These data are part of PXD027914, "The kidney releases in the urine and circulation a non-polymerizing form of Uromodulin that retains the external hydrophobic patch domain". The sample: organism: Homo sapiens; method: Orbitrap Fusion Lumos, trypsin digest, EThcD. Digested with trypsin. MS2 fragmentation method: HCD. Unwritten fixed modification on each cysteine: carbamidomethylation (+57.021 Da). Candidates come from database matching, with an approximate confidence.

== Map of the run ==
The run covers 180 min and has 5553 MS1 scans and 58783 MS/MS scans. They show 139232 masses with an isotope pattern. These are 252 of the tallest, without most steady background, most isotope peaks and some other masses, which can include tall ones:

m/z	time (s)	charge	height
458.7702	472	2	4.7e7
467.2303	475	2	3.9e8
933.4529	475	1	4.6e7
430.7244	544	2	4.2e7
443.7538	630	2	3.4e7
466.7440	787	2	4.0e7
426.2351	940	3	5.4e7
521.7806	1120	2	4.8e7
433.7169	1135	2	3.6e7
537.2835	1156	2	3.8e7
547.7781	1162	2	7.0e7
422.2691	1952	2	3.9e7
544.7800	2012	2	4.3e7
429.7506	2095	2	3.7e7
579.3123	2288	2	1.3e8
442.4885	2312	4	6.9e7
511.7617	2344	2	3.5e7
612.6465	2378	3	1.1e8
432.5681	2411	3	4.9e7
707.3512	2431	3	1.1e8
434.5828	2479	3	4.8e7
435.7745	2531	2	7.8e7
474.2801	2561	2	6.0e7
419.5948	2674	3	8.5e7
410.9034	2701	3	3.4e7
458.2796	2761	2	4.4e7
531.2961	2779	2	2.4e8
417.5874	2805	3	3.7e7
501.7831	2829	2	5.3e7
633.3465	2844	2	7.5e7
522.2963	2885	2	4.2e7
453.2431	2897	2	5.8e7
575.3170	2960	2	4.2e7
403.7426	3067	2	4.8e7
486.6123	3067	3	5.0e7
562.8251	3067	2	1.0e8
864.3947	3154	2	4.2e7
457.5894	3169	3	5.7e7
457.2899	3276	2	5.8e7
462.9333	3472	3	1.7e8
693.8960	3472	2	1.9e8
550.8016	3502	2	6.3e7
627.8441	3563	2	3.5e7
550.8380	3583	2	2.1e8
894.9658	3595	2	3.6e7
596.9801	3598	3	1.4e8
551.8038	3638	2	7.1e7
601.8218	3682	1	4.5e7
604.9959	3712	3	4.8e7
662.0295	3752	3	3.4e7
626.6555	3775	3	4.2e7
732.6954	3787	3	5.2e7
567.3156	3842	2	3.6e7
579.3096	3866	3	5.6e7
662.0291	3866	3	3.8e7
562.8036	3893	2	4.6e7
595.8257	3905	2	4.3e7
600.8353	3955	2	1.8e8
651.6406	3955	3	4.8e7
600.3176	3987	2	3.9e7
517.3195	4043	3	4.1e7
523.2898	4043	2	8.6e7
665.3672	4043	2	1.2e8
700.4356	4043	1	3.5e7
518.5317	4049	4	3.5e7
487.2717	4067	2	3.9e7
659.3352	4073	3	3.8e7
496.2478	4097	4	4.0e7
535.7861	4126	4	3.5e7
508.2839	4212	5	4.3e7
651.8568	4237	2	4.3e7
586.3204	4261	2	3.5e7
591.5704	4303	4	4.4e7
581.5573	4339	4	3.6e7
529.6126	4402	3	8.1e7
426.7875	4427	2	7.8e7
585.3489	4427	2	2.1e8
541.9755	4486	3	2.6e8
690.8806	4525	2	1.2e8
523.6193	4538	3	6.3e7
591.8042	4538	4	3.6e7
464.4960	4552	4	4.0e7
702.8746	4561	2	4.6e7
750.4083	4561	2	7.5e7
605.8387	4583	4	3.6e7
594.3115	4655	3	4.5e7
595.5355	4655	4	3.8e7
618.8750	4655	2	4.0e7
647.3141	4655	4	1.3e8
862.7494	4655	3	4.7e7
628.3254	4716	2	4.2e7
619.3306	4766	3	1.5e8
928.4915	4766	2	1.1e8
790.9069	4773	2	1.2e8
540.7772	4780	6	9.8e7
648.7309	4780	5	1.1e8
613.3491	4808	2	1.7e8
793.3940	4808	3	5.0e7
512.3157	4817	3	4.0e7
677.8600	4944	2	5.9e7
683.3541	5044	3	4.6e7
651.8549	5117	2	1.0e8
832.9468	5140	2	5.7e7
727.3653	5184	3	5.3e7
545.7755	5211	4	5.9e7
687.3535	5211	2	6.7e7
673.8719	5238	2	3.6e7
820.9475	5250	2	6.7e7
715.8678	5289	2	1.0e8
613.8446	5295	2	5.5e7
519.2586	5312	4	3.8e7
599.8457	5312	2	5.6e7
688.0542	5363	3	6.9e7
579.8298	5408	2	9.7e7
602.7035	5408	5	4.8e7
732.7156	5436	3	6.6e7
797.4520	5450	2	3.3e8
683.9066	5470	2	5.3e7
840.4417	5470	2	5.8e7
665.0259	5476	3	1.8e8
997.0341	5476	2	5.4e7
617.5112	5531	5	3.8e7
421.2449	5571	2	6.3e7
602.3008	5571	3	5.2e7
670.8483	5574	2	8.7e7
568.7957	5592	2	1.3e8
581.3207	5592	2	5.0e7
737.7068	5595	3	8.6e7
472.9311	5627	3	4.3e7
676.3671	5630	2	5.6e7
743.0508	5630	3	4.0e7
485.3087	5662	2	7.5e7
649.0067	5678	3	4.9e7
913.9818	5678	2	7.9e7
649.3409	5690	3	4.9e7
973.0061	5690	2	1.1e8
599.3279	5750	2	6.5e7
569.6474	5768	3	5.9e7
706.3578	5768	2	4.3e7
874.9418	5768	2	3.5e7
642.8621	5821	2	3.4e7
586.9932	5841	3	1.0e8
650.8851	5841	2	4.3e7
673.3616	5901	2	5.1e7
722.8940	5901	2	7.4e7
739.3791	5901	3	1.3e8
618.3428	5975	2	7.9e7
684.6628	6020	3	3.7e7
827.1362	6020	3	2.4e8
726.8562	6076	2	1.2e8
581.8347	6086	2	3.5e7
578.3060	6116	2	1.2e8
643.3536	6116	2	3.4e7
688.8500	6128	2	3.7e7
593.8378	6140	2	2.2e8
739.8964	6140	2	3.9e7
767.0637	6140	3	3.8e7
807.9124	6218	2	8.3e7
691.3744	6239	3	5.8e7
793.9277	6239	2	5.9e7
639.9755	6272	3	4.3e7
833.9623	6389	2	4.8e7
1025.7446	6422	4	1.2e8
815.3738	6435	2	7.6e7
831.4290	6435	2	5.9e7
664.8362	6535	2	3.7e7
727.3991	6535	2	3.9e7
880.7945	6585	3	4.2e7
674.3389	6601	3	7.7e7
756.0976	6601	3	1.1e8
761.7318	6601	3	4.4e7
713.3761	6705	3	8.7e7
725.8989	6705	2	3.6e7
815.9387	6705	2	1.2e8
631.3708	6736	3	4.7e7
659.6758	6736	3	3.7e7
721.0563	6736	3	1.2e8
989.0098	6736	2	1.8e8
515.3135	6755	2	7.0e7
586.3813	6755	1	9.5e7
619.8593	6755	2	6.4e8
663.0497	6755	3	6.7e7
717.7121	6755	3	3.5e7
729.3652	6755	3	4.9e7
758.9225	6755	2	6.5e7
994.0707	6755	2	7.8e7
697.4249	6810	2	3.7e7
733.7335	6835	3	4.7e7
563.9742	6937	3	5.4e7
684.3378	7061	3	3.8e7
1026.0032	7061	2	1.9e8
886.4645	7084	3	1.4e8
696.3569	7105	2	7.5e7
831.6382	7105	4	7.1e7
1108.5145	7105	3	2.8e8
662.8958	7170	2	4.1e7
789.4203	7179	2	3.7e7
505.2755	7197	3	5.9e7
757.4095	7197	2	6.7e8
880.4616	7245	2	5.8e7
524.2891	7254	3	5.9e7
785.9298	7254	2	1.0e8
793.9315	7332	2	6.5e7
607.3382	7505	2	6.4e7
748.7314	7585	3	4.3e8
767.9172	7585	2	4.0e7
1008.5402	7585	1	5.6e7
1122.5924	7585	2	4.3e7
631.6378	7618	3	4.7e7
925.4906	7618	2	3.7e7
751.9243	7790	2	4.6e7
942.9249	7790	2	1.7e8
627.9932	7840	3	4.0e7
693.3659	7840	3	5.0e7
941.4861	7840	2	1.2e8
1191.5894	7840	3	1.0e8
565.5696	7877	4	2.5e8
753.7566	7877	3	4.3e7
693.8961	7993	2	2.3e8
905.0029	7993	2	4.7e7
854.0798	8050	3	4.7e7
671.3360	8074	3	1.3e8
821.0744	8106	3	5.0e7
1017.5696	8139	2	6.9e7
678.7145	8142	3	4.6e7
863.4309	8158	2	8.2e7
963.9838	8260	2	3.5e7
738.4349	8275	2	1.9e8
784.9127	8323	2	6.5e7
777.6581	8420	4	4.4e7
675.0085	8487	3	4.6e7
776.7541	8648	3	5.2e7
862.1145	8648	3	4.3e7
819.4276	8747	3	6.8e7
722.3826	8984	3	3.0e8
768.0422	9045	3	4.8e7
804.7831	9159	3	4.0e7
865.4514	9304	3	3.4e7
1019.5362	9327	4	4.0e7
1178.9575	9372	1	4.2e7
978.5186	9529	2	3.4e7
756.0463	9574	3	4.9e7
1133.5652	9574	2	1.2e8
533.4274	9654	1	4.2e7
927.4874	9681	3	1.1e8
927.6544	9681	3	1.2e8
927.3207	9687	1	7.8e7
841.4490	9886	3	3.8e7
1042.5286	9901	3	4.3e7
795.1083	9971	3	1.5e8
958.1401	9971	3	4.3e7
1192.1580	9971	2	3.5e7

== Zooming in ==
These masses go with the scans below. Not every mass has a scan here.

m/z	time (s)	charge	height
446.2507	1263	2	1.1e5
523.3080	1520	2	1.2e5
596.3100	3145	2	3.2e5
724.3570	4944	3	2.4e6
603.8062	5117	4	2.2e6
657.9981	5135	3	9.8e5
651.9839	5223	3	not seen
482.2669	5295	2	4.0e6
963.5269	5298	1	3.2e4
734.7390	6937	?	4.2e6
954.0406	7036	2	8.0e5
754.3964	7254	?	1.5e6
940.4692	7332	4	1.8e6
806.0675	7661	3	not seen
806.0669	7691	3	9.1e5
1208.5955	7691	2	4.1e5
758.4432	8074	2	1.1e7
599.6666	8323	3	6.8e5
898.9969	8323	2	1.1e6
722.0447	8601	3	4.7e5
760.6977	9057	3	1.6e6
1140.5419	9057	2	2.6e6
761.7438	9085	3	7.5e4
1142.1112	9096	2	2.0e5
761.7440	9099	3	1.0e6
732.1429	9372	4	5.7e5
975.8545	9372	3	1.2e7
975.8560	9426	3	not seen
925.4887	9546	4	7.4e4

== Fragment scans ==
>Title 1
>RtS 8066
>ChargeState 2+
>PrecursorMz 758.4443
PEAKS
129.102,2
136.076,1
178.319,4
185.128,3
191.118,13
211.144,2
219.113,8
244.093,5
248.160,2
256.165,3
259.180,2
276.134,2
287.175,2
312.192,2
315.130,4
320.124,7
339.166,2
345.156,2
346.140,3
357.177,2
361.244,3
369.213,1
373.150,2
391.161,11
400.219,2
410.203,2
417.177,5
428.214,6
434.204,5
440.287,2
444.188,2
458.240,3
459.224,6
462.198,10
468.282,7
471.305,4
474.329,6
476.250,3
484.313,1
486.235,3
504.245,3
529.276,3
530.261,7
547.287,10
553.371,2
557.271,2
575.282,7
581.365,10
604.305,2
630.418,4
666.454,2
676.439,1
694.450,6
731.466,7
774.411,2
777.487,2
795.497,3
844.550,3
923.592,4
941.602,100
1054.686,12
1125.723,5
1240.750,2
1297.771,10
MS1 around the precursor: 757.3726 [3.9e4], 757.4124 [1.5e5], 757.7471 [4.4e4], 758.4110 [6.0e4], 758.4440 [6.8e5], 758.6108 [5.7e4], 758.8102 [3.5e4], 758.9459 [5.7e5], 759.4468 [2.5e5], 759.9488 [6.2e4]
Interpretation: AFGDALPLTGVILTK
Confidence in the match: very strong, 99%
Fragment ions:
129.102	y1-H2O
185.128	AL internal
191.118	a2
211.144	LP internal
219.113	b2
244.093	GDA internal
248.160	y2
276.134	b3
312.192	PLT internal
320.124	FGD internal
357.177	GDAL internal
361.244	y3
369.213	PLTG internal
373.150	b4-H2O
391.161	b4
434.204	a5
444.188	b5-H2O
462.198	b5
468.282	PLTGV internal
471.305	y9²⁺
474.329	y4
547.287	a6
557.271	b6-H2O
575.282	b6
581.365	PLTGVI internal
630.418	y6
731.466	y7
844.550	y8
923.592	y9-H2O
941.602	y9
1054.686	y10
1125.723	y11
1240.750	y12
1297.771	y13

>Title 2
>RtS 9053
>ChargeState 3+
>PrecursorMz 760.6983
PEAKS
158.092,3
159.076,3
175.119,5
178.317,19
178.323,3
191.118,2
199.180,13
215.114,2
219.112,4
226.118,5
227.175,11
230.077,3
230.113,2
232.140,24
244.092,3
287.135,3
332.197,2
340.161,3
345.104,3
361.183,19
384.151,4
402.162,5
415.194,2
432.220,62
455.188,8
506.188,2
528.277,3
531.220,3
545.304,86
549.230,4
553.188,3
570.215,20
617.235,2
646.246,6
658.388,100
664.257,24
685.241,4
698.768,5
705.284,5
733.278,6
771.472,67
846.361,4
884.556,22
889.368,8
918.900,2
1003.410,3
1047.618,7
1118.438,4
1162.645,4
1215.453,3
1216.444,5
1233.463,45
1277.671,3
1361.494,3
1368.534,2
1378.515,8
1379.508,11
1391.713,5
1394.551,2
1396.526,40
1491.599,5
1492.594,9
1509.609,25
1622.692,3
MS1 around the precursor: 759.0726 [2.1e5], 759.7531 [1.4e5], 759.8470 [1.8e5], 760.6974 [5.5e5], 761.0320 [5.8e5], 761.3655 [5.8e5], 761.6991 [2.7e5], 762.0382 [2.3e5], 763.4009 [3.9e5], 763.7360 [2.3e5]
Interpretation: TGAGDFDPQNDDYLILLAEGR
Confidence in the match: very strong, 99%
Fragment ions:
158.092	y1-NH3
159.076	b2
175.119	y1
199.180	LI-CO internal
215.114	y2-NH3
226.118	PQ internal
227.175	LI internal
230.077	ND internal
230.113	b3
232.140	y2
244.092	AGD internal
287.135	b4
340.161	PQN internal
345.104	NDD internal
361.183	y3
384.151	b5-H2O
402.162	b5
415.194	y4-NH3
432.220	y4
455.188	DPQN internal
528.277	y5-NH3
531.220	b6-H2O
545.304	y5
549.230	b6
570.215	PQNDD internal
646.246	b7-H2O
658.388	y6
664.257	b7
733.278	PQNDDY internal
771.472	y7
884.556	y8
889.368	b9
1003.410	b10
1047.618	y9
1118.438	b11
1162.645	y10
1215.453	b12-H2O
1216.444	b12-NH3
1233.463	b12
1277.671	y11
1368.534	a13
1378.515	b13-H2O
1379.508	b13-NH3
1391.713	y12
1396.526	b13
1491.599	b14-H2O
1492.594	b14-NH3
1509.609	b14
1622.692	b15

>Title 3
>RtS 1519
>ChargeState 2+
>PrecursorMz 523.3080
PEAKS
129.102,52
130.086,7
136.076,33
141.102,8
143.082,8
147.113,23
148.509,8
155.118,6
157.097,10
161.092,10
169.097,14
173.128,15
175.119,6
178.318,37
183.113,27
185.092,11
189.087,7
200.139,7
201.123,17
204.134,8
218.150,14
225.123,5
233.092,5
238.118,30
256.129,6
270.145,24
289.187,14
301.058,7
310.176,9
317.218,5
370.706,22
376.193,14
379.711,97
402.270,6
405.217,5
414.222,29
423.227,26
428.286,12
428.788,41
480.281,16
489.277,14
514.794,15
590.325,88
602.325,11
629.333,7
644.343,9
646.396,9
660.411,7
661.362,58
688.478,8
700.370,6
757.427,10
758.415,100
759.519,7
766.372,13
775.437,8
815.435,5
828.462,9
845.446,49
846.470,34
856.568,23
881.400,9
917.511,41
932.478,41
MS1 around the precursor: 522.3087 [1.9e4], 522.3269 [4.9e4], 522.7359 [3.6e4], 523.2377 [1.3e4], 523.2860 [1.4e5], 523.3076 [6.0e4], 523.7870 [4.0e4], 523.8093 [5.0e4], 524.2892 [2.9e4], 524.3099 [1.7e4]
Interpretation: KAAEMLLAAK
Confidence in the match: moderate, 75%
Runners-up: KAAEMILAAK - very weak, 25%
Fragment ions for the first candidate:
129.102	y1-H2O
130.086	y1-NH3
147.113	y1
183.113	b2-NH3
200.139	b2
201.123	y2-NH3
218.150	y2
289.187	y3
370.706	b7-NH3²⁺
379.711	y7-NH3²⁺
402.270	y4
514.794	prec-NH3²⁺
644.343	b6
646.396	y6
757.427	b7
758.415	y7-NH3
775.437	y7
828.462	b8
846.470	y8
917.511	y9
Likely co-fragmented peptide: LSSPATLNSR (2+), giving y1 175.119, y3 376.193, y4 489.277, y5 590.325, y6 661.362, y8 845.446, y9 932.478

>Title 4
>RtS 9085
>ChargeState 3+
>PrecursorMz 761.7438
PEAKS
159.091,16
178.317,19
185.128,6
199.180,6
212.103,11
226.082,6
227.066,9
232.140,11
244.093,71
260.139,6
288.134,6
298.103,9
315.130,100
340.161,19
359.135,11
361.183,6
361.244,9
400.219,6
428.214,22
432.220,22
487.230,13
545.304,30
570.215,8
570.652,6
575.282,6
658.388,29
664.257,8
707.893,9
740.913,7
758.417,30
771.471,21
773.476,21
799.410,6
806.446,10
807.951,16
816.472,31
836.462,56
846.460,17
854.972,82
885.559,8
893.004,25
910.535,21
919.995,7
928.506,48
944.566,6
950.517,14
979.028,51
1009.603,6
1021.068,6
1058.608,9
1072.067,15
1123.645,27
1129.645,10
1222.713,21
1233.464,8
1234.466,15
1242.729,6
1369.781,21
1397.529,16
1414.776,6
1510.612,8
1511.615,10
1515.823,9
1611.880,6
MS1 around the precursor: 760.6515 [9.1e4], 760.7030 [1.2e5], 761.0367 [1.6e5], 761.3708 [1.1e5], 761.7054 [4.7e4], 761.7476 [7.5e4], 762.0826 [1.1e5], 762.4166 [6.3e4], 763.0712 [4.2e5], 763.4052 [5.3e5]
Interpretation: DQALFPNQFVNVHLLADTLK
Confidence in the match: very strong, 99%
Fragment ions:
185.128	AL internal
212.103	PN internal
226.082	b2-H2O
227.066	b2-NH3
244.093	b2
298.103	b3-NH3
315.130	b3
340.161	PNQ internal
361.244	y3
400.219	a4
428.214	b4
487.230	FPNQ internal
575.282	b5
740.913	y13-NH3²⁺
773.476	y7
806.446	y14²⁺
846.460	y15-NH3²⁺
854.972	y15²⁺
910.535	y8
919.995	y16-NH3²⁺
928.506	y16²⁺
1009.603	y9
1123.645	y10
1222.713	y11
1369.781	y12
1611.880	y14
Likely co-fragmented peptide: TGAGDFDPQNDDYLILLAEGR (3+), giving y2 232.140, y3 361.183, y4 432.220, y5 545.304, y6 658.388, b7 664.257, y7 771.471, b12 1233.464

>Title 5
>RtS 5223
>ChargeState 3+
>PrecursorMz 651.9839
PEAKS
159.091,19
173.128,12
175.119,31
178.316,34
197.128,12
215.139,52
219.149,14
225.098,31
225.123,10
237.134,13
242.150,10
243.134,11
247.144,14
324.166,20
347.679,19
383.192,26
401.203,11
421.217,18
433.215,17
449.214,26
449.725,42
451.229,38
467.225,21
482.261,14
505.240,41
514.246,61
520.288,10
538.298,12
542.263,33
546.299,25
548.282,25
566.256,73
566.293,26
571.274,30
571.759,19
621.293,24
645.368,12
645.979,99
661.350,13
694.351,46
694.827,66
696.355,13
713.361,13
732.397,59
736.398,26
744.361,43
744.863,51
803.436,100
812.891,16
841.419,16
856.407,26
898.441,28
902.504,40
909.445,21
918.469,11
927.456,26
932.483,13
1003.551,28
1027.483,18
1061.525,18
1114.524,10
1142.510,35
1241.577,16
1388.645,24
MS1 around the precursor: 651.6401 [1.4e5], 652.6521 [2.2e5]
Interpretation: ELSHVFVDEGFKDFER
Confidence in the match: very strong, 99%
Fragment ions:
175.119	y1
215.139	a2
219.149	VF-CO internal
225.098	SH internal
225.123	b2-H2O
237.134	HV internal
243.134	b2
247.144	VF internal
324.166	SHV internal
347.679	y5²⁺
421.217	y6²⁺
433.215	y3-H2O
449.214	b4-H2O
449.725	y7²⁺
451.229	y3
467.225	b4
505.240	y8-H2O²⁺
514.246	y8²⁺
538.298	a5
542.263	y13³⁺
548.282	b5-H2O
566.256	y4
566.293	b5
571.274	y14³⁺
571.759	y9²⁺
621.293	y10²⁺
645.979	prec-H2O³⁺
694.351	y5
694.827	y11²⁺
713.361	b6
744.361	y12²⁺
744.863	y12²⁺ iso1
812.891	y13²⁺
841.419	y6
856.407	y14²⁺
898.441	y7
909.445	b8-H2O
927.456	b8
1027.483	y8
1142.510	y9
1241.577	y10
1388.645	y11

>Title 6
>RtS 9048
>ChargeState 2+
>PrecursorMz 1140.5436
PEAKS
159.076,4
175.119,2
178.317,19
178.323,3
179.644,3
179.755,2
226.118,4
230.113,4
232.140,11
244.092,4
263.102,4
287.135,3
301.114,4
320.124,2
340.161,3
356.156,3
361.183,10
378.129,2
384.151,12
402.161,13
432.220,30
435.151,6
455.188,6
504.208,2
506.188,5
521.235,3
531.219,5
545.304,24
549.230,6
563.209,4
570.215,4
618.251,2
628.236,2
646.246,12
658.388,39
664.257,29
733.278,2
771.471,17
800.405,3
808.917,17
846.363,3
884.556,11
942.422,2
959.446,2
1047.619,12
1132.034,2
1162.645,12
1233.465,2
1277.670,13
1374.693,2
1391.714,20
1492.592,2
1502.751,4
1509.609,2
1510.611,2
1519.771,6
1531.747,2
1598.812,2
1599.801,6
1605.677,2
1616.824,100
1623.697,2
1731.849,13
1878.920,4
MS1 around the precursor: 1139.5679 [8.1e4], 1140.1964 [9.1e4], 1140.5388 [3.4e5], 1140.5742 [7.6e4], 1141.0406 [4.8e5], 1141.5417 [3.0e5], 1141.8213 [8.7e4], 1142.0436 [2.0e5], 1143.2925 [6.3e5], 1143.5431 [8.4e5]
Same neutral mass as scan 2, at another charge and at about the same time. The peaks in common include scan 2's y5, y6, y7, y8, y9, y10, y11 and y12.
Interpretation: TGAGDFDPQNDDYLILLAEGR
Confidence in the match: very strong, 99%
Fragment ions:
159.076	b2
175.119	y1
226.118	PQ internal
230.113	b3
232.140	y2
244.092	AGD internal
263.102	DF internal
287.135	b4
301.114	GAGD internal
320.124	GDF internal
340.161	PQN internal
361.183	y3
378.129	DFD internal
384.151	b5-H2O
402.161	b5
432.220	y4
435.151	GDFD internal
455.188	DPQN internal
521.235	a6
531.219	b6-H2O
545.304	y5
549.230	b6
570.215	PQNDD internal
646.246	b7-H2O
658.388	y6
664.257	b7
733.278	PQNDDY internal
771.471	y7
800.405	y14-NH3²⁺
808.917	y14²⁺
884.556	y8
1047.619	y9
1132.034	prec-NH3²⁺
1162.645	y10
1233.465	b12
1277.670	y11
1374.693	y12-NH3
1391.714	y12
1492.592	b14-NH3
1502.751	y13-NH3
1509.609	b14
1510.611	b14 iso1
1519.771	y13
1598.812	y14-H2O
1599.801	y14-NH3
1605.677	b15-NH3
1616.824	y14
1731.849	y15
1878.920	y16

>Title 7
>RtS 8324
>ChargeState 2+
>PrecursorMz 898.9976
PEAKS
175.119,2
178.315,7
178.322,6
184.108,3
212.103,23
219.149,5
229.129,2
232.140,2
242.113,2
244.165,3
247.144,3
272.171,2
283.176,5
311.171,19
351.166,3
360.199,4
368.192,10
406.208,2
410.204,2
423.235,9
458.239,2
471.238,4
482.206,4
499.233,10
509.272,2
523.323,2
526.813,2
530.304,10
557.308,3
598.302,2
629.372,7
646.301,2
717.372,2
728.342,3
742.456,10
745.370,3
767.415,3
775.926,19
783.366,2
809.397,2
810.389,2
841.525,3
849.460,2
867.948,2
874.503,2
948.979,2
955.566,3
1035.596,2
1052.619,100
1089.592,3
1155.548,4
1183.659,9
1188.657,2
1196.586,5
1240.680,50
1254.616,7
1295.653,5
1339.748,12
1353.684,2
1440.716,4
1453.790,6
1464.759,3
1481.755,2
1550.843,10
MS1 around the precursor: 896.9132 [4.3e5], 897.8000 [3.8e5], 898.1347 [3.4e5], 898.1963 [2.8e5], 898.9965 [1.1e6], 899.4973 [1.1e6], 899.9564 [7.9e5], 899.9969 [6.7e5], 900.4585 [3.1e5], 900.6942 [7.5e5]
Interpretation: VFPNVGMPNVLVGLQGR
Confidence in the match: very strong, 99%
Fragment ions:
175.119	y1
184.108	PN-CO internal
212.103	PN internal
219.149	a2
232.140	y2
247.144	b2
311.171	PNV internal
360.199	y3
368.192	PNVG internal
458.239	b4
499.233	PNVGM internal
523.323	PNVLV internal
526.813	y10²⁺
530.304	y5
557.308	b5
629.372	y6
717.372	a7
728.342	b7-NH3
742.456	y7
745.370	b7
767.415	y15-NH3²⁺
775.926	y15²⁺
841.525	y8
849.460	y16²⁺
955.566	y9
1035.596	y10-NH3
1052.619	y10
1183.659	y11
1240.680	y12
1339.748	y13
1453.790	y14
1550.843	y15

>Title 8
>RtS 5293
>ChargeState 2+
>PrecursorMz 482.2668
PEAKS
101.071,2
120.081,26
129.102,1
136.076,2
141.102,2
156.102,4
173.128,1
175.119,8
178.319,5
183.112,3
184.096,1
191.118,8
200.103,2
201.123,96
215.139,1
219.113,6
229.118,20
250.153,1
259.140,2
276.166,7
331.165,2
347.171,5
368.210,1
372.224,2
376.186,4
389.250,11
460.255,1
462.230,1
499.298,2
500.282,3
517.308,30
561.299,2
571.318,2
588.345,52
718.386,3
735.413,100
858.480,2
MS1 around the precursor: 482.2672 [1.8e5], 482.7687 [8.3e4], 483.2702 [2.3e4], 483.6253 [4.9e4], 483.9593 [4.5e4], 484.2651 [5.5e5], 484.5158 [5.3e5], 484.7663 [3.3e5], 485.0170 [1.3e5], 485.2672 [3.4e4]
Interpretation: DIFAQLTR
Confidence in the match: very strong, 99%
Fragment ions:
101.071	imm(Q)
120.081	imm(F)
175.119	y1
191.118	FA-CO internal
200.103	AQ internal
201.123	a2
215.139	LT internal
219.113	FA internal
229.118	b2
250.153	y4-H2O²⁺
259.140	y2-NH3
276.166	y2
347.171	FAQ internal
368.210	y6²⁺
372.224	y3-NH3
376.186	b3
389.250	y3
460.255	IFAQ internal
499.298	y4-H2O
500.282	y4-NH3
517.308	y4
571.318	y5-NH3
588.345	y5
718.386	y6-NH3
735.413	y6

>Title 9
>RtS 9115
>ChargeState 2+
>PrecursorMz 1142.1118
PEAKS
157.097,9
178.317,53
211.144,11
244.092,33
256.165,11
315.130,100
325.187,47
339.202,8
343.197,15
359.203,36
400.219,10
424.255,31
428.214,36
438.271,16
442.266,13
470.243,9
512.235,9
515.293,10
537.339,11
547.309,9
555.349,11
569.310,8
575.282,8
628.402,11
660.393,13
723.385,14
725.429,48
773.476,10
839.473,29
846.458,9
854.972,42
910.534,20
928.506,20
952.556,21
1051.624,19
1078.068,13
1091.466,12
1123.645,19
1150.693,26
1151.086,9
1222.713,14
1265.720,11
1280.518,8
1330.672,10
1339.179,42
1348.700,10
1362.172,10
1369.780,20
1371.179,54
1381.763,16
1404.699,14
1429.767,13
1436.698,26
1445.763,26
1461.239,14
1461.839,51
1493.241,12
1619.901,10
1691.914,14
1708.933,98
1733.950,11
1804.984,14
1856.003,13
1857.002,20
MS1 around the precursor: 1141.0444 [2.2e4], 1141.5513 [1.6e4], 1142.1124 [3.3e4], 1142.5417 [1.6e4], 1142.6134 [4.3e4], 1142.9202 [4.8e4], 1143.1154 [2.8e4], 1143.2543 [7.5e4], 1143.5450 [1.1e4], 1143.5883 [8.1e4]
Same neutral mass as scan 4, at another charge and at about the same time. Recurring here: scan 4's b5, y7, y8, y10, y11, y12, y15²⁺ and y16²⁺.
Interpretation: DQALFPNQFVNVHLLADTLK
Confidence in the match: very strong, 99%
Fragment ions:
244.092	b2
315.130	b3
400.219	a4
428.214	b4
547.309	y5
575.282	b5
660.393	y6
773.476	y7
846.458	y15-NH3²⁺
854.972	y15²⁺
910.534	y8
928.506	y16²⁺
1123.645	y10
1222.713	y11
1369.780	y12
1691.914	y15-NH3
1708.933	y15
1856.003	y16
1857.002	y16 iso1

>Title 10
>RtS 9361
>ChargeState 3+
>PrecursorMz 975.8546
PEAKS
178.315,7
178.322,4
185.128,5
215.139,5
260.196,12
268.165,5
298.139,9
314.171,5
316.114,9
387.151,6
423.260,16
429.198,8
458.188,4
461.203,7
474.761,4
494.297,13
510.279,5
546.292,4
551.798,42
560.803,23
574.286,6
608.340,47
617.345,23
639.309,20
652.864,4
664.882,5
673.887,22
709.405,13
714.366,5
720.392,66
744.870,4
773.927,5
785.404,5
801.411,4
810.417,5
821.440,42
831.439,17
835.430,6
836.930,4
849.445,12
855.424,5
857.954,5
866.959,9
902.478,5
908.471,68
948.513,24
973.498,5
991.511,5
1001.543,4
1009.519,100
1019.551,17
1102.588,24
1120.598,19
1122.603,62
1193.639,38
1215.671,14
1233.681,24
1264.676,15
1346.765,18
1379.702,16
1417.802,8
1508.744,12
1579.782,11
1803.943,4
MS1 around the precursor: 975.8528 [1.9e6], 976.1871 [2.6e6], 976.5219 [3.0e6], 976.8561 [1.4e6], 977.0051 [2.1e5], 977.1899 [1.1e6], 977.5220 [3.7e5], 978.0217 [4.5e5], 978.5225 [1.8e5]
Interpretation: LAESHTPLVATLLAEDAALTSTPEAYLK
Confidence in the match: very strong, 99%
Fragment ions:
185.128	b2
215.139	TL internal
260.196	y2
298.139	PEA internal
314.171	b3
316.114	AED internal
387.151	AEDA internal
423.260	y3
429.198	LAED internal
461.203	PEAY internal
474.761	b9²⁺
494.297	y4
510.279	b10²⁺
551.798	b11-H2O²⁺
560.803	b11²⁺
574.286	PEAYL internal
608.340	b12-H2O²⁺
617.345	b12²⁺
639.309	b6
664.882	b13-H2O²⁺
673.887	b13²⁺
709.405	b14²⁺
720.392	y6
773.927	b15²⁺
821.440	y7
831.439	b16²⁺
849.445	b8
857.954	b17-H2O²⁺
866.959	b17²⁺
902.478	b18²⁺
908.471	y8
948.513	b9
991.511	y9-H2O
1001.543	b10-H2O
1009.519	y9
1019.551	b10
1102.588	b11-H2O
1120.598	b11
1122.603	y10
1193.639	y11
1215.671	b12-H2O
1233.681	b12
1264.676	y12
1346.765	b13
1379.702	y13
1417.802	b14
1508.744	y14
1579.782	y15
1803.943	b18

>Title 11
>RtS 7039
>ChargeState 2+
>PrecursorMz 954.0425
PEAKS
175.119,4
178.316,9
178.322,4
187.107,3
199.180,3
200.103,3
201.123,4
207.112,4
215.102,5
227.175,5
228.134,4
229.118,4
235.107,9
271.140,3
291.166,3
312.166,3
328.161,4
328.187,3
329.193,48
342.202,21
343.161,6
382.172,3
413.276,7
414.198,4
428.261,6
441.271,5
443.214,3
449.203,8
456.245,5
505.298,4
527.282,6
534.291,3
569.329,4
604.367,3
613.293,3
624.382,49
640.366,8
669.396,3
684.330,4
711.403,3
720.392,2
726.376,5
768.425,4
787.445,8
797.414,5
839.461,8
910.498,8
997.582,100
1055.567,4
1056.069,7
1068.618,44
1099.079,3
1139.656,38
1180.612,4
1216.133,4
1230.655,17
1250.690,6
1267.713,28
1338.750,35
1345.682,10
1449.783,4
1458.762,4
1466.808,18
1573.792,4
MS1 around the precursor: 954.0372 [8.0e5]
Interpretation: LLDVQAQAAPLYPVVPGR
Confidence in the match: very strong, 99%
Fragment ions:
175.119	y1
187.107	DV-CO internal
199.180	a2
200.103	QA internal
201.123	LD-CO internal
215.102	DV internal
227.175	b2
228.134	VQ internal
229.118	LD internal
271.140	AQA internal
312.166	y3-NH3
328.161	QAQ internal
328.187	LDV internal
329.193	y3
342.202	b3
343.161	DVQ internal
413.276	a4
414.198	DVQA internal
428.261	y4
441.271	b4
456.245	LDVQ internal
569.329	b5
624.382	y6
640.366	b6
669.396	PLYPVV internal
768.425	b7
787.445	y7
839.461	b8
910.498	b9
997.582	y9
1068.618	y10
1139.656	y11
1250.690	y12-NH3
1267.713	y12
1338.750	y13
1449.783	y14-NH3
1466.808	y14

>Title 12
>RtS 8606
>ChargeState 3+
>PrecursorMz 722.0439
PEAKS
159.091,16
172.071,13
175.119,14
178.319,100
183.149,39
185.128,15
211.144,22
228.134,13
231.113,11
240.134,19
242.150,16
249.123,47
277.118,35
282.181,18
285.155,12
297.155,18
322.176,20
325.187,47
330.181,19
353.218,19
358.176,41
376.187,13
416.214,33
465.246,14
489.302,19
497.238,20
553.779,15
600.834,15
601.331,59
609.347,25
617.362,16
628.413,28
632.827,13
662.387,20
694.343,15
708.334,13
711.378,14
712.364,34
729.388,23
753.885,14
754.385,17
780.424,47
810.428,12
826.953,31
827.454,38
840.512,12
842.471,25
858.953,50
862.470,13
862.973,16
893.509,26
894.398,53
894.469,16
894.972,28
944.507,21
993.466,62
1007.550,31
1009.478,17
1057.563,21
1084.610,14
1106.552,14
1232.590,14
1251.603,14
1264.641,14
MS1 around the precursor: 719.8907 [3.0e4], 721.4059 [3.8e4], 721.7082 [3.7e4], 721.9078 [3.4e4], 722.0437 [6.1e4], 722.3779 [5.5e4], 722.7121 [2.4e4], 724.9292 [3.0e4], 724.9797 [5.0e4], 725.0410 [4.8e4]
Interpretation: EFVAPLAALNKEWGELTM[+15.9949]K via the M+1 peak
Confidence in the match: moderate, 65%
Runners-up: EFVAPLAAINKEWGELTM[+15.9949]K via the M+1 peak - very weak, 25%
Fragment ions for the first candidate:
159.091	imm(W)
249.123	a2
277.118	b2
358.176	b3-H2O
376.187	b3
694.343	y6
753.885	y13²⁺
754.385	y13²⁺ iso1
810.428	y14²⁺
826.953	y15-CH4SO²⁺
827.454	y15-CH4SO²⁺ iso1
858.953	y15²⁺
862.470	y16-CH4SO²⁺
862.973	y16-CH4SO²⁺ iso1
894.469	y16²⁺
894.972	y16²⁺ iso1
1251.603	y10

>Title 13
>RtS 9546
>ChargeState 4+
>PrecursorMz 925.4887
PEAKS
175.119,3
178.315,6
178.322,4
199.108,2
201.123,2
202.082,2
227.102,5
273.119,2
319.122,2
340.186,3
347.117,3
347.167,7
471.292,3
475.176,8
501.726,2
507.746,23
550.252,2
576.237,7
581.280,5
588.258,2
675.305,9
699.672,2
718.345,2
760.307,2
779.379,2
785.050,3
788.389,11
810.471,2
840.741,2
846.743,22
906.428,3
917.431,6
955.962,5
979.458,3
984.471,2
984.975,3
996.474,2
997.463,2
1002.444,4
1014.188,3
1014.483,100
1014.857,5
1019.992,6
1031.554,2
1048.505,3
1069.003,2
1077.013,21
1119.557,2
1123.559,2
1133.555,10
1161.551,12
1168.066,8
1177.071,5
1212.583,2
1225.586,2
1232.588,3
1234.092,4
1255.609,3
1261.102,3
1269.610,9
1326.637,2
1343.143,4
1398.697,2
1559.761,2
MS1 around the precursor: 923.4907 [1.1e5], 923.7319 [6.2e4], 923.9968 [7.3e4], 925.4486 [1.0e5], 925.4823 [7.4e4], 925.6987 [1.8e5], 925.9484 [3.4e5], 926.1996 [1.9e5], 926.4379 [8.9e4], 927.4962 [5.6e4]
Interpretation: LSIGVSTPFQQEHPQIAQFFEKVEFPIEPLNK via the M+1 peak
Confidence in the match: weak, 50%
Fragment ions:
201.123	b2
471.292	y4
810.471	y7
1014.188	y25³⁺

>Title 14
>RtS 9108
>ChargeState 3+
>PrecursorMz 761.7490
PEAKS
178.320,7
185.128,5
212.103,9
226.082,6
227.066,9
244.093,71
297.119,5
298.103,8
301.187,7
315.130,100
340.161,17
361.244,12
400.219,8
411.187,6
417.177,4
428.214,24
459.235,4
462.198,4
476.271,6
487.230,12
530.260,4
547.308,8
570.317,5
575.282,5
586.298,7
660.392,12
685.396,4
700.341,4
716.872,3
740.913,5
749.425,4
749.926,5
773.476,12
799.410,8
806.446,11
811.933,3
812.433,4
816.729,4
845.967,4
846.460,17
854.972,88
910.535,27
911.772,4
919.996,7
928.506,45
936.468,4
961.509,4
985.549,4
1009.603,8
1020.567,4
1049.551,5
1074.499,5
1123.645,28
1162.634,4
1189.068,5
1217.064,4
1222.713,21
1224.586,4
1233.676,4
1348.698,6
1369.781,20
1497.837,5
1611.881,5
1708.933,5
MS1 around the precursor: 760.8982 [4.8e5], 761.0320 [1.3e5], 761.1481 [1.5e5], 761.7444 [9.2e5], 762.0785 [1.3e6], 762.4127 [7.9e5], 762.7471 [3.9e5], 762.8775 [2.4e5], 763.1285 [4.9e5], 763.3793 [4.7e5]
The same precursor as scan 4 and at about the same time. Recurring here: scan 4's y9, y10, y11, y12, y14, y14²⁺, y15²⁺ and y16²⁺.
Interpretation: DQALFPNQFVNVHLLADTLK
Confidence in the match: strong, 90%
Fragment ions:
185.128	AL internal
212.103	PN internal
226.082	b2-H2O
227.066	b2-NH3
244.093	b2
297.119	b3-H2O
298.103	b3-NH3
315.130	b3
340.161	PNQ internal
361.244	y3
400.219	a4
411.187	b4-NH3
428.214	b4
476.271	y4
487.230	FPNQ internal
547.308	y5
575.282	b5
586.298	PNQFV internal
660.392	y6
685.396	y12²⁺
700.341	PNQFVN internal
740.913	y13-NH3²⁺
749.425	y13²⁺
749.926	y13²⁺ iso1
773.476	y7
806.446	y14²⁺
845.967	y15-H2O²⁺
846.460	y15-NH3²⁺
854.972	y15²⁺
910.535	y8
919.996	y16-NH3²⁺
928.506	y16²⁺
1009.603	y9
1020.567	y18²⁺
1123.645	y10
1222.713	y11
1369.781	y12
1497.837	y13
1611.881	y14
1708.933	y15

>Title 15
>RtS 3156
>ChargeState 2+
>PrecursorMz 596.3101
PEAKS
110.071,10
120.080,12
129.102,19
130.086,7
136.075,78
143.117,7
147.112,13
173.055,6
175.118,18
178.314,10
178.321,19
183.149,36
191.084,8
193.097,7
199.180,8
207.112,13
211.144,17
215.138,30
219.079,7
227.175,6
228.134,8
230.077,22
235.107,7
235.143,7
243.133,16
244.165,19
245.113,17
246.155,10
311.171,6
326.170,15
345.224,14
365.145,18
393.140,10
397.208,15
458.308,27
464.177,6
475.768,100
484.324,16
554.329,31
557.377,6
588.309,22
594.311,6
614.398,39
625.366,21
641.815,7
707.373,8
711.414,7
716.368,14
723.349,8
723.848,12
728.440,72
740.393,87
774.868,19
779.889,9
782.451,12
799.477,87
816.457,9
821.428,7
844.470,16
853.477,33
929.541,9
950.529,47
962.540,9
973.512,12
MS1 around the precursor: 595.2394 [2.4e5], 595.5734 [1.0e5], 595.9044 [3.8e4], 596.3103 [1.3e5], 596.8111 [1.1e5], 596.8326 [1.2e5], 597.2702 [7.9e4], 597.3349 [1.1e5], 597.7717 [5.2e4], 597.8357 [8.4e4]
Interpretation: DGGYANGVIVAR
Confidence in the match: very strong, 99%
Fragment ions:
136.075	imm(Y)
173.055	b2
175.118	y1
230.077	b3
246.155	y2
345.224	y3
365.145	a4
393.140	b4
458.308	y4
464.177	b5
557.377	y5
614.398	y6
711.414	y7-NH3
728.440	y7
782.451	y8-NH3
799.477	y8
962.540	y9
Likely co-fragmented peptide: LEPLDAPAAAPK (2+), giving y1 147.112, b2 243.133, y2 244.165, y6 554.329, y7 625.366, y8 740.393, y9 853.477, y10 950.529

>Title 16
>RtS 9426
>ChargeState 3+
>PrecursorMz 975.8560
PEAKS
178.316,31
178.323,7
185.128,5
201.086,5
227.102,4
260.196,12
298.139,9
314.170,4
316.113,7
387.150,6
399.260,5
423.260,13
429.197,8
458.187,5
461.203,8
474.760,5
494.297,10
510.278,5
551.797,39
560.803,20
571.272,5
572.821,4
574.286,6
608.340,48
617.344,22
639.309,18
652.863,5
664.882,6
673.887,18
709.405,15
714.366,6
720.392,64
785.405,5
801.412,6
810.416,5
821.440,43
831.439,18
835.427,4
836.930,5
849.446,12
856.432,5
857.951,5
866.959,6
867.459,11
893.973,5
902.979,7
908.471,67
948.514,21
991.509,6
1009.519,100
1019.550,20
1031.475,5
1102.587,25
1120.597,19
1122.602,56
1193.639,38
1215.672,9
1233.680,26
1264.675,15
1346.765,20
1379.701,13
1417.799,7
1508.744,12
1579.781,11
The same precursor as scan 10. Recurring here: that scan's y8, y9, y10, y11, y12, y13, y14 and y15.
Interpretation: LAESHTPLVATLLAEDAALTSTPEAYLK
Confidence in the match: very strong, 99%
Fragment ions:
185.128	b2
201.086	AE internal
227.102	PE internal
260.196	y2
298.139	PEA internal
314.170	b3
316.113	AED internal
387.150	AEDA internal
399.260	ATLL internal
423.260	y3
429.197	LAED internal
461.203	PEAY internal
474.760	b9²⁺
494.297	y4
510.278	b10²⁺
551.797	b11-H2O²⁺
560.803	b11²⁺
574.286	PEAYL internal
608.340	b12-H2O²⁺
617.344	b12²⁺
639.309	b6
664.882	b13-H2O²⁺
673.887	b13²⁺
709.405	b14²⁺
720.392	y6
821.440	y7
831.439	b16²⁺
849.446	b8
857.951	b17-H2O²⁺
866.959	b17²⁺
867.459	b17²⁺ iso1
908.471	y8
948.514	b9
991.509	y9-H2O
1009.519	y9
1019.550	b10
1102.587	b11-H2O
1120.597	b11
1122.602	y10
1193.639	y11
1215.672	b12-H2O
1233.680	b12
1264.675	y12
1346.765	b13
1379.701	y13
1417.799	b14
1508.744	y14
1579.781	y15

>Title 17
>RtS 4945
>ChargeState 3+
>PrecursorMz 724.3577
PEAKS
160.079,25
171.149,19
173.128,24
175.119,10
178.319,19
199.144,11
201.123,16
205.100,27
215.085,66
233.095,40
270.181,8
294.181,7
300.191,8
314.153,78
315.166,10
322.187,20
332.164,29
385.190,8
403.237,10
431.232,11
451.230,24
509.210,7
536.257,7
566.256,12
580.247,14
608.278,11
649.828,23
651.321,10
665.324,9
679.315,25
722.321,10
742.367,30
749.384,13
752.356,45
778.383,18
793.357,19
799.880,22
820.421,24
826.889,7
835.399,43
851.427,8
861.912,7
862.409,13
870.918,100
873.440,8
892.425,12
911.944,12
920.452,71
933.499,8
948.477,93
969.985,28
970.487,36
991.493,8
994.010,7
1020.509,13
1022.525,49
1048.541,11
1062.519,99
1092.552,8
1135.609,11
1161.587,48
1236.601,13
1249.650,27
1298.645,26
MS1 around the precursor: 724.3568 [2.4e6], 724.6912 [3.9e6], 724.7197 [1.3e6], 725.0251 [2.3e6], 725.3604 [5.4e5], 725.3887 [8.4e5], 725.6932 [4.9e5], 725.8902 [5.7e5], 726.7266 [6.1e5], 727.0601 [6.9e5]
Interpretation: MTVVAADGQHVNPVSVDEFR
Confidence in the match: very strong, 99%
Fragment ions:
171.149	VV-CO internal
173.128	TV-CO internal
175.119	y1
199.144	VV internal
201.123	TV internal
205.100	a2
215.085	b2-H2O
233.095	b2
270.181	VVA internal
300.191	TVV internal
314.153	b3-H2O
322.187	y2
332.164	b3
403.237	a4
431.232	b4
451.230	y3
566.256	y4
649.828	y11²⁺
665.324	y5
742.367	y13²⁺
752.356	y6
799.880	y14²⁺
826.889	y15-NH3²⁺
835.399	y15²⁺
851.427	y7
861.912	y16-H2O²⁺
862.409	y16-NH3²⁺
870.918	y16²⁺
911.944	y17-NH3²⁺
920.452	y17²⁺
948.477	y8
969.985	y18²⁺
970.487	y18²⁺ iso1
1020.509	y19²⁺
1062.519	y9
1161.587	y10
1298.645	y11

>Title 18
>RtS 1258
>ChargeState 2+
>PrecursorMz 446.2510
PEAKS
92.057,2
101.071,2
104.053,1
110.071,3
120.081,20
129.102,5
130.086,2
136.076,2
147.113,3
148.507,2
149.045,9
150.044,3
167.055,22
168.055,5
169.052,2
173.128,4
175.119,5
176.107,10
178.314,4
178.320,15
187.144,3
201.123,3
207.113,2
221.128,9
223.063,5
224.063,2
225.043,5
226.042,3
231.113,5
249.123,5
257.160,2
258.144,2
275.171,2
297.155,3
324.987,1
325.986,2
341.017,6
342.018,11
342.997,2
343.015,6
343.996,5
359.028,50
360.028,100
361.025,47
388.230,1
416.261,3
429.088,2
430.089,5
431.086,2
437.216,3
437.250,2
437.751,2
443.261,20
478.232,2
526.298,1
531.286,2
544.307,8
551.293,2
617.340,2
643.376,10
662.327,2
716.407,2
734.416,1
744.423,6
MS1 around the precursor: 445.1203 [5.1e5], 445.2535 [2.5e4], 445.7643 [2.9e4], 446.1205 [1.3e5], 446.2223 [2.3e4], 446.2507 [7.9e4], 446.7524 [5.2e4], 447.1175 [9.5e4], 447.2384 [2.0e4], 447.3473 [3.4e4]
Interpretation: FTVTPAQK
Confidence in the match: very strong, 99%
Fragment ions:
101.071	imm(Q)
120.081	imm(F)
129.102	y1-H2O
130.086	y1-NH3
147.113	y1
221.128	a2
231.113	b2-H2O
249.123	b2
257.160	y2-H2O
258.144	y2-NH3
275.171	y2
297.155	PAQ internal
443.261	y4
526.298	y5-H2O
544.307	y5
643.376	y6
744.423	y7

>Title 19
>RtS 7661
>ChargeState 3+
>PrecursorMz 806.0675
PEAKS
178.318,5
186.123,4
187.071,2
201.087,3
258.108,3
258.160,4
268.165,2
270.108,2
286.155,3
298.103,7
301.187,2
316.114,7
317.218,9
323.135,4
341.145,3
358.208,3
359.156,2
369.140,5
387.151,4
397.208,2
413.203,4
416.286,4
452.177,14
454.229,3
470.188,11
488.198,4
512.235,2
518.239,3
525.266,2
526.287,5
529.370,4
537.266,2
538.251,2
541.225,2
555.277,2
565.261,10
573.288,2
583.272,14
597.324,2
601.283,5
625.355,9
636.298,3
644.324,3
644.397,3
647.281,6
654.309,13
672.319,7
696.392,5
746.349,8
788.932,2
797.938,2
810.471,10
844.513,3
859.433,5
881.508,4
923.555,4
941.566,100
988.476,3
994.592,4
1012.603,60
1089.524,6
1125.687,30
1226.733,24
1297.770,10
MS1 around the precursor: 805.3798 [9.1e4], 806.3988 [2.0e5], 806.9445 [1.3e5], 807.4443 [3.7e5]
Interpretation: WVESVQTLAANGATELVECGPGK
Confidence in the match: strong, 90%
Fragment ions:
186.123	y2-H2O
258.160	a2
286.155	b2
301.187	y3
358.208	y4
518.239	y5
647.281	y6
746.349	y7
859.433	y8
988.476	y9
1089.524	y10
Likely co-fragmented peptide: EGEATLAPSLDLVGKI (2+), giving b2 187.071, b3 316.114, y3 317.218, b4 387.151, y4 416.286, b5 488.198, y5 529.370, b6 601.283, y6 644.397, b7 672.319, y8 844.513, y9 941.566, y10 1012.603, y11 1125.687, y12 1226.733, y13 1297.770

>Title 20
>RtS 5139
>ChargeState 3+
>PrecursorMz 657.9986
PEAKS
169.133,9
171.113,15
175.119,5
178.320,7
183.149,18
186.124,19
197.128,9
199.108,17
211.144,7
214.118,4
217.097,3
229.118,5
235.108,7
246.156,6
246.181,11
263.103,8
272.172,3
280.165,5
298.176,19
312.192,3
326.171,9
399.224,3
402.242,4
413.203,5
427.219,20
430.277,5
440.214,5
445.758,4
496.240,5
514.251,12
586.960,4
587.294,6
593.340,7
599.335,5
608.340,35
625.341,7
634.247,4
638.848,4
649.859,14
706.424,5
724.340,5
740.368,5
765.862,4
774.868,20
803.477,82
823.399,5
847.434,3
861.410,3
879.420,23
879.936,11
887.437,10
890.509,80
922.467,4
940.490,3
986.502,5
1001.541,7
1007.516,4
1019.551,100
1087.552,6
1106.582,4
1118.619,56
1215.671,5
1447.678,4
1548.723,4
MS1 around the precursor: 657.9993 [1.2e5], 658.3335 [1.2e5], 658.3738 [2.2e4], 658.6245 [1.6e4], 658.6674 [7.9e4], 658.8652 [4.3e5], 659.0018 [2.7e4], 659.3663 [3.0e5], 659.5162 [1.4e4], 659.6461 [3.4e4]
Interpretation: NVPITGSSETVFDHLEAR
Confidence in the match: strong, 90%
Fragment ions:
175.119	y1
186.124	a2
214.118	b2
246.156	y2
586.960	y16³⁺
587.294	y16³⁺ iso1
625.341	y5
724.340	y13²⁺
740.368	y6
765.862	y14-H2O²⁺
774.868	y14²⁺
879.936	y16²⁺
887.437	y7
986.502	y8
1087.552	y9
1447.678	y13
1548.723	y14
Likely co-fragmented peptide: TPVESPLYALAR (2+), giving b2 199.108, b3 298.176, b4 427.219, y4 430.277, b5 514.251, y5 593.340, y6 706.424, y7 803.477, y8 890.509, y9 1019.551, y10 1118.619, y11 1215.671

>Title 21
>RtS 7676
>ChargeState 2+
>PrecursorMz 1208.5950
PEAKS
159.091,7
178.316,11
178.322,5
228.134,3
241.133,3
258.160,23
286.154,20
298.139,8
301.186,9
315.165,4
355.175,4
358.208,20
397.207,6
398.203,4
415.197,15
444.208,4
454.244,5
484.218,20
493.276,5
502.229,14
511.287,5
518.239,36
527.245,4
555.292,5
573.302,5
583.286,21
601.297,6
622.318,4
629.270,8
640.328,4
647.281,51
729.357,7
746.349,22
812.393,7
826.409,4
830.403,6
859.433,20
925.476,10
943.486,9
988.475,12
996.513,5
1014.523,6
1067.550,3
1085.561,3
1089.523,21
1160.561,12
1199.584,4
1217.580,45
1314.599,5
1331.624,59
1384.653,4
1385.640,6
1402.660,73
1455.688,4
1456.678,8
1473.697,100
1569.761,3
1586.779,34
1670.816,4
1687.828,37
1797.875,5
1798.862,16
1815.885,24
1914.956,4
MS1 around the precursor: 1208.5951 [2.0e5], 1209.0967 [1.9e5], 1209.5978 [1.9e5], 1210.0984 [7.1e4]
The same neutral mass as scan 19, at another charge and at about the same time. Shared peaks include scan 19's y3, y4, y5, y6, y7, y8, y9 and y10.
Interpretation: WVESVQTLAANGATELVECGPGK
Confidence in the match: strong, 95%
Runners-up: VWESVQTLAANGATELVECGPGK - very weak, 5%
Fragment ions for the first candidate:
159.091	imm(W)
228.134	VQ internal
258.160	a2
286.154	b2
301.186	y3
315.165	SVQ internal
358.208	y4
415.197	b3
444.208	ESVQ internal
484.218	b4-H2O
502.229	b4
518.239	y5
573.302	a5
583.286	b5-H2O
601.297	b5
629.270	y6-H2O
647.281	y6
729.357	b6
746.349	y7
812.393	b7-H2O
830.403	b7
859.433	y8
925.476	b8-H2O
943.486	b8
988.475	y9
996.513	b9-H2O
1014.523	b9
1067.550	b10-H2O
1085.561	b10
1089.523	y10
1160.561	y11
1217.580	y12
1314.599	y13-NH3
1331.624	y13
1384.653	y14-H2O
1385.640	y14-NH3
1402.660	y14
1455.688	y15-H2O
1456.678	y15-NH3
1473.697	y15
1569.761	y16-NH3
1586.779	y16
1687.828	y17
1797.875	y18-H2O
1798.862	y18-NH3
1815.885	y18
1914.956	y19

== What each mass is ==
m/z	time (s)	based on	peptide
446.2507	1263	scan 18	FTVTPAQK
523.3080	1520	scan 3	KAAEMLLAAK (I or L uncertain)
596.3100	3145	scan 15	DGGYANGVIVAR
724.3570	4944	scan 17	MTVVAADGQHVNPVSVDEFR
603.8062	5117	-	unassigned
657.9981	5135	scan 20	NVPITGSSETVFDHLEAR
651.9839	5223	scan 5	ELSHVFVDEGFKDFER
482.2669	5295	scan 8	DIFAQLTR
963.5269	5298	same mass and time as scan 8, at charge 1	DIFAQLTR
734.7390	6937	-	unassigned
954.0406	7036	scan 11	LLDVQAQAAPLYPVVPGR
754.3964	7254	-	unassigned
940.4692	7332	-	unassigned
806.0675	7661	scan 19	WVESVQTLAANGATELVECGPGK
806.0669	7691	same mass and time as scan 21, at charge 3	WVESVQTLAANGATELVECGPGK
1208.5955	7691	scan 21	WVESVQTLAANGATELVECGPGK
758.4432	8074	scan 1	AFGDALPLTGVILTK
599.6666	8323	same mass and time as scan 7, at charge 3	VFPNVGMPNVLVGLQGR
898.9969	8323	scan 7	VFPNVGMPNVLVGLQGR
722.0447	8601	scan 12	EFVAPLAALNKEWGELTM[+15.9949]K via the M+1 peak (I or L uncertain)
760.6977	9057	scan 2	TGAGDFDPQNDDYLILLAEGR
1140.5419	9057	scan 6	TGAGDFDPQNDDYLILLAEGR
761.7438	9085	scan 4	DQALFPNQFVNVHLLADTLK
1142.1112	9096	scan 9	DQALFPNQFVNVHLLADTLK
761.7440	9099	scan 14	DQALFPNQFVNVHLLADTLK
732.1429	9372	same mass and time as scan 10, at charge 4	LAESHTPLVATLLAEDAALTSTPEAYLK
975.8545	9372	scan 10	LAESHTPLVATLLAEDAALTSTPEAYLK
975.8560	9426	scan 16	LAESHTPLVATLLAEDAALTSTPEAYLK
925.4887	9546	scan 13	LSIGVSTPFQQEHPQIAQFFEKVEFPIEPLNK via the M+1 peak (uncertain)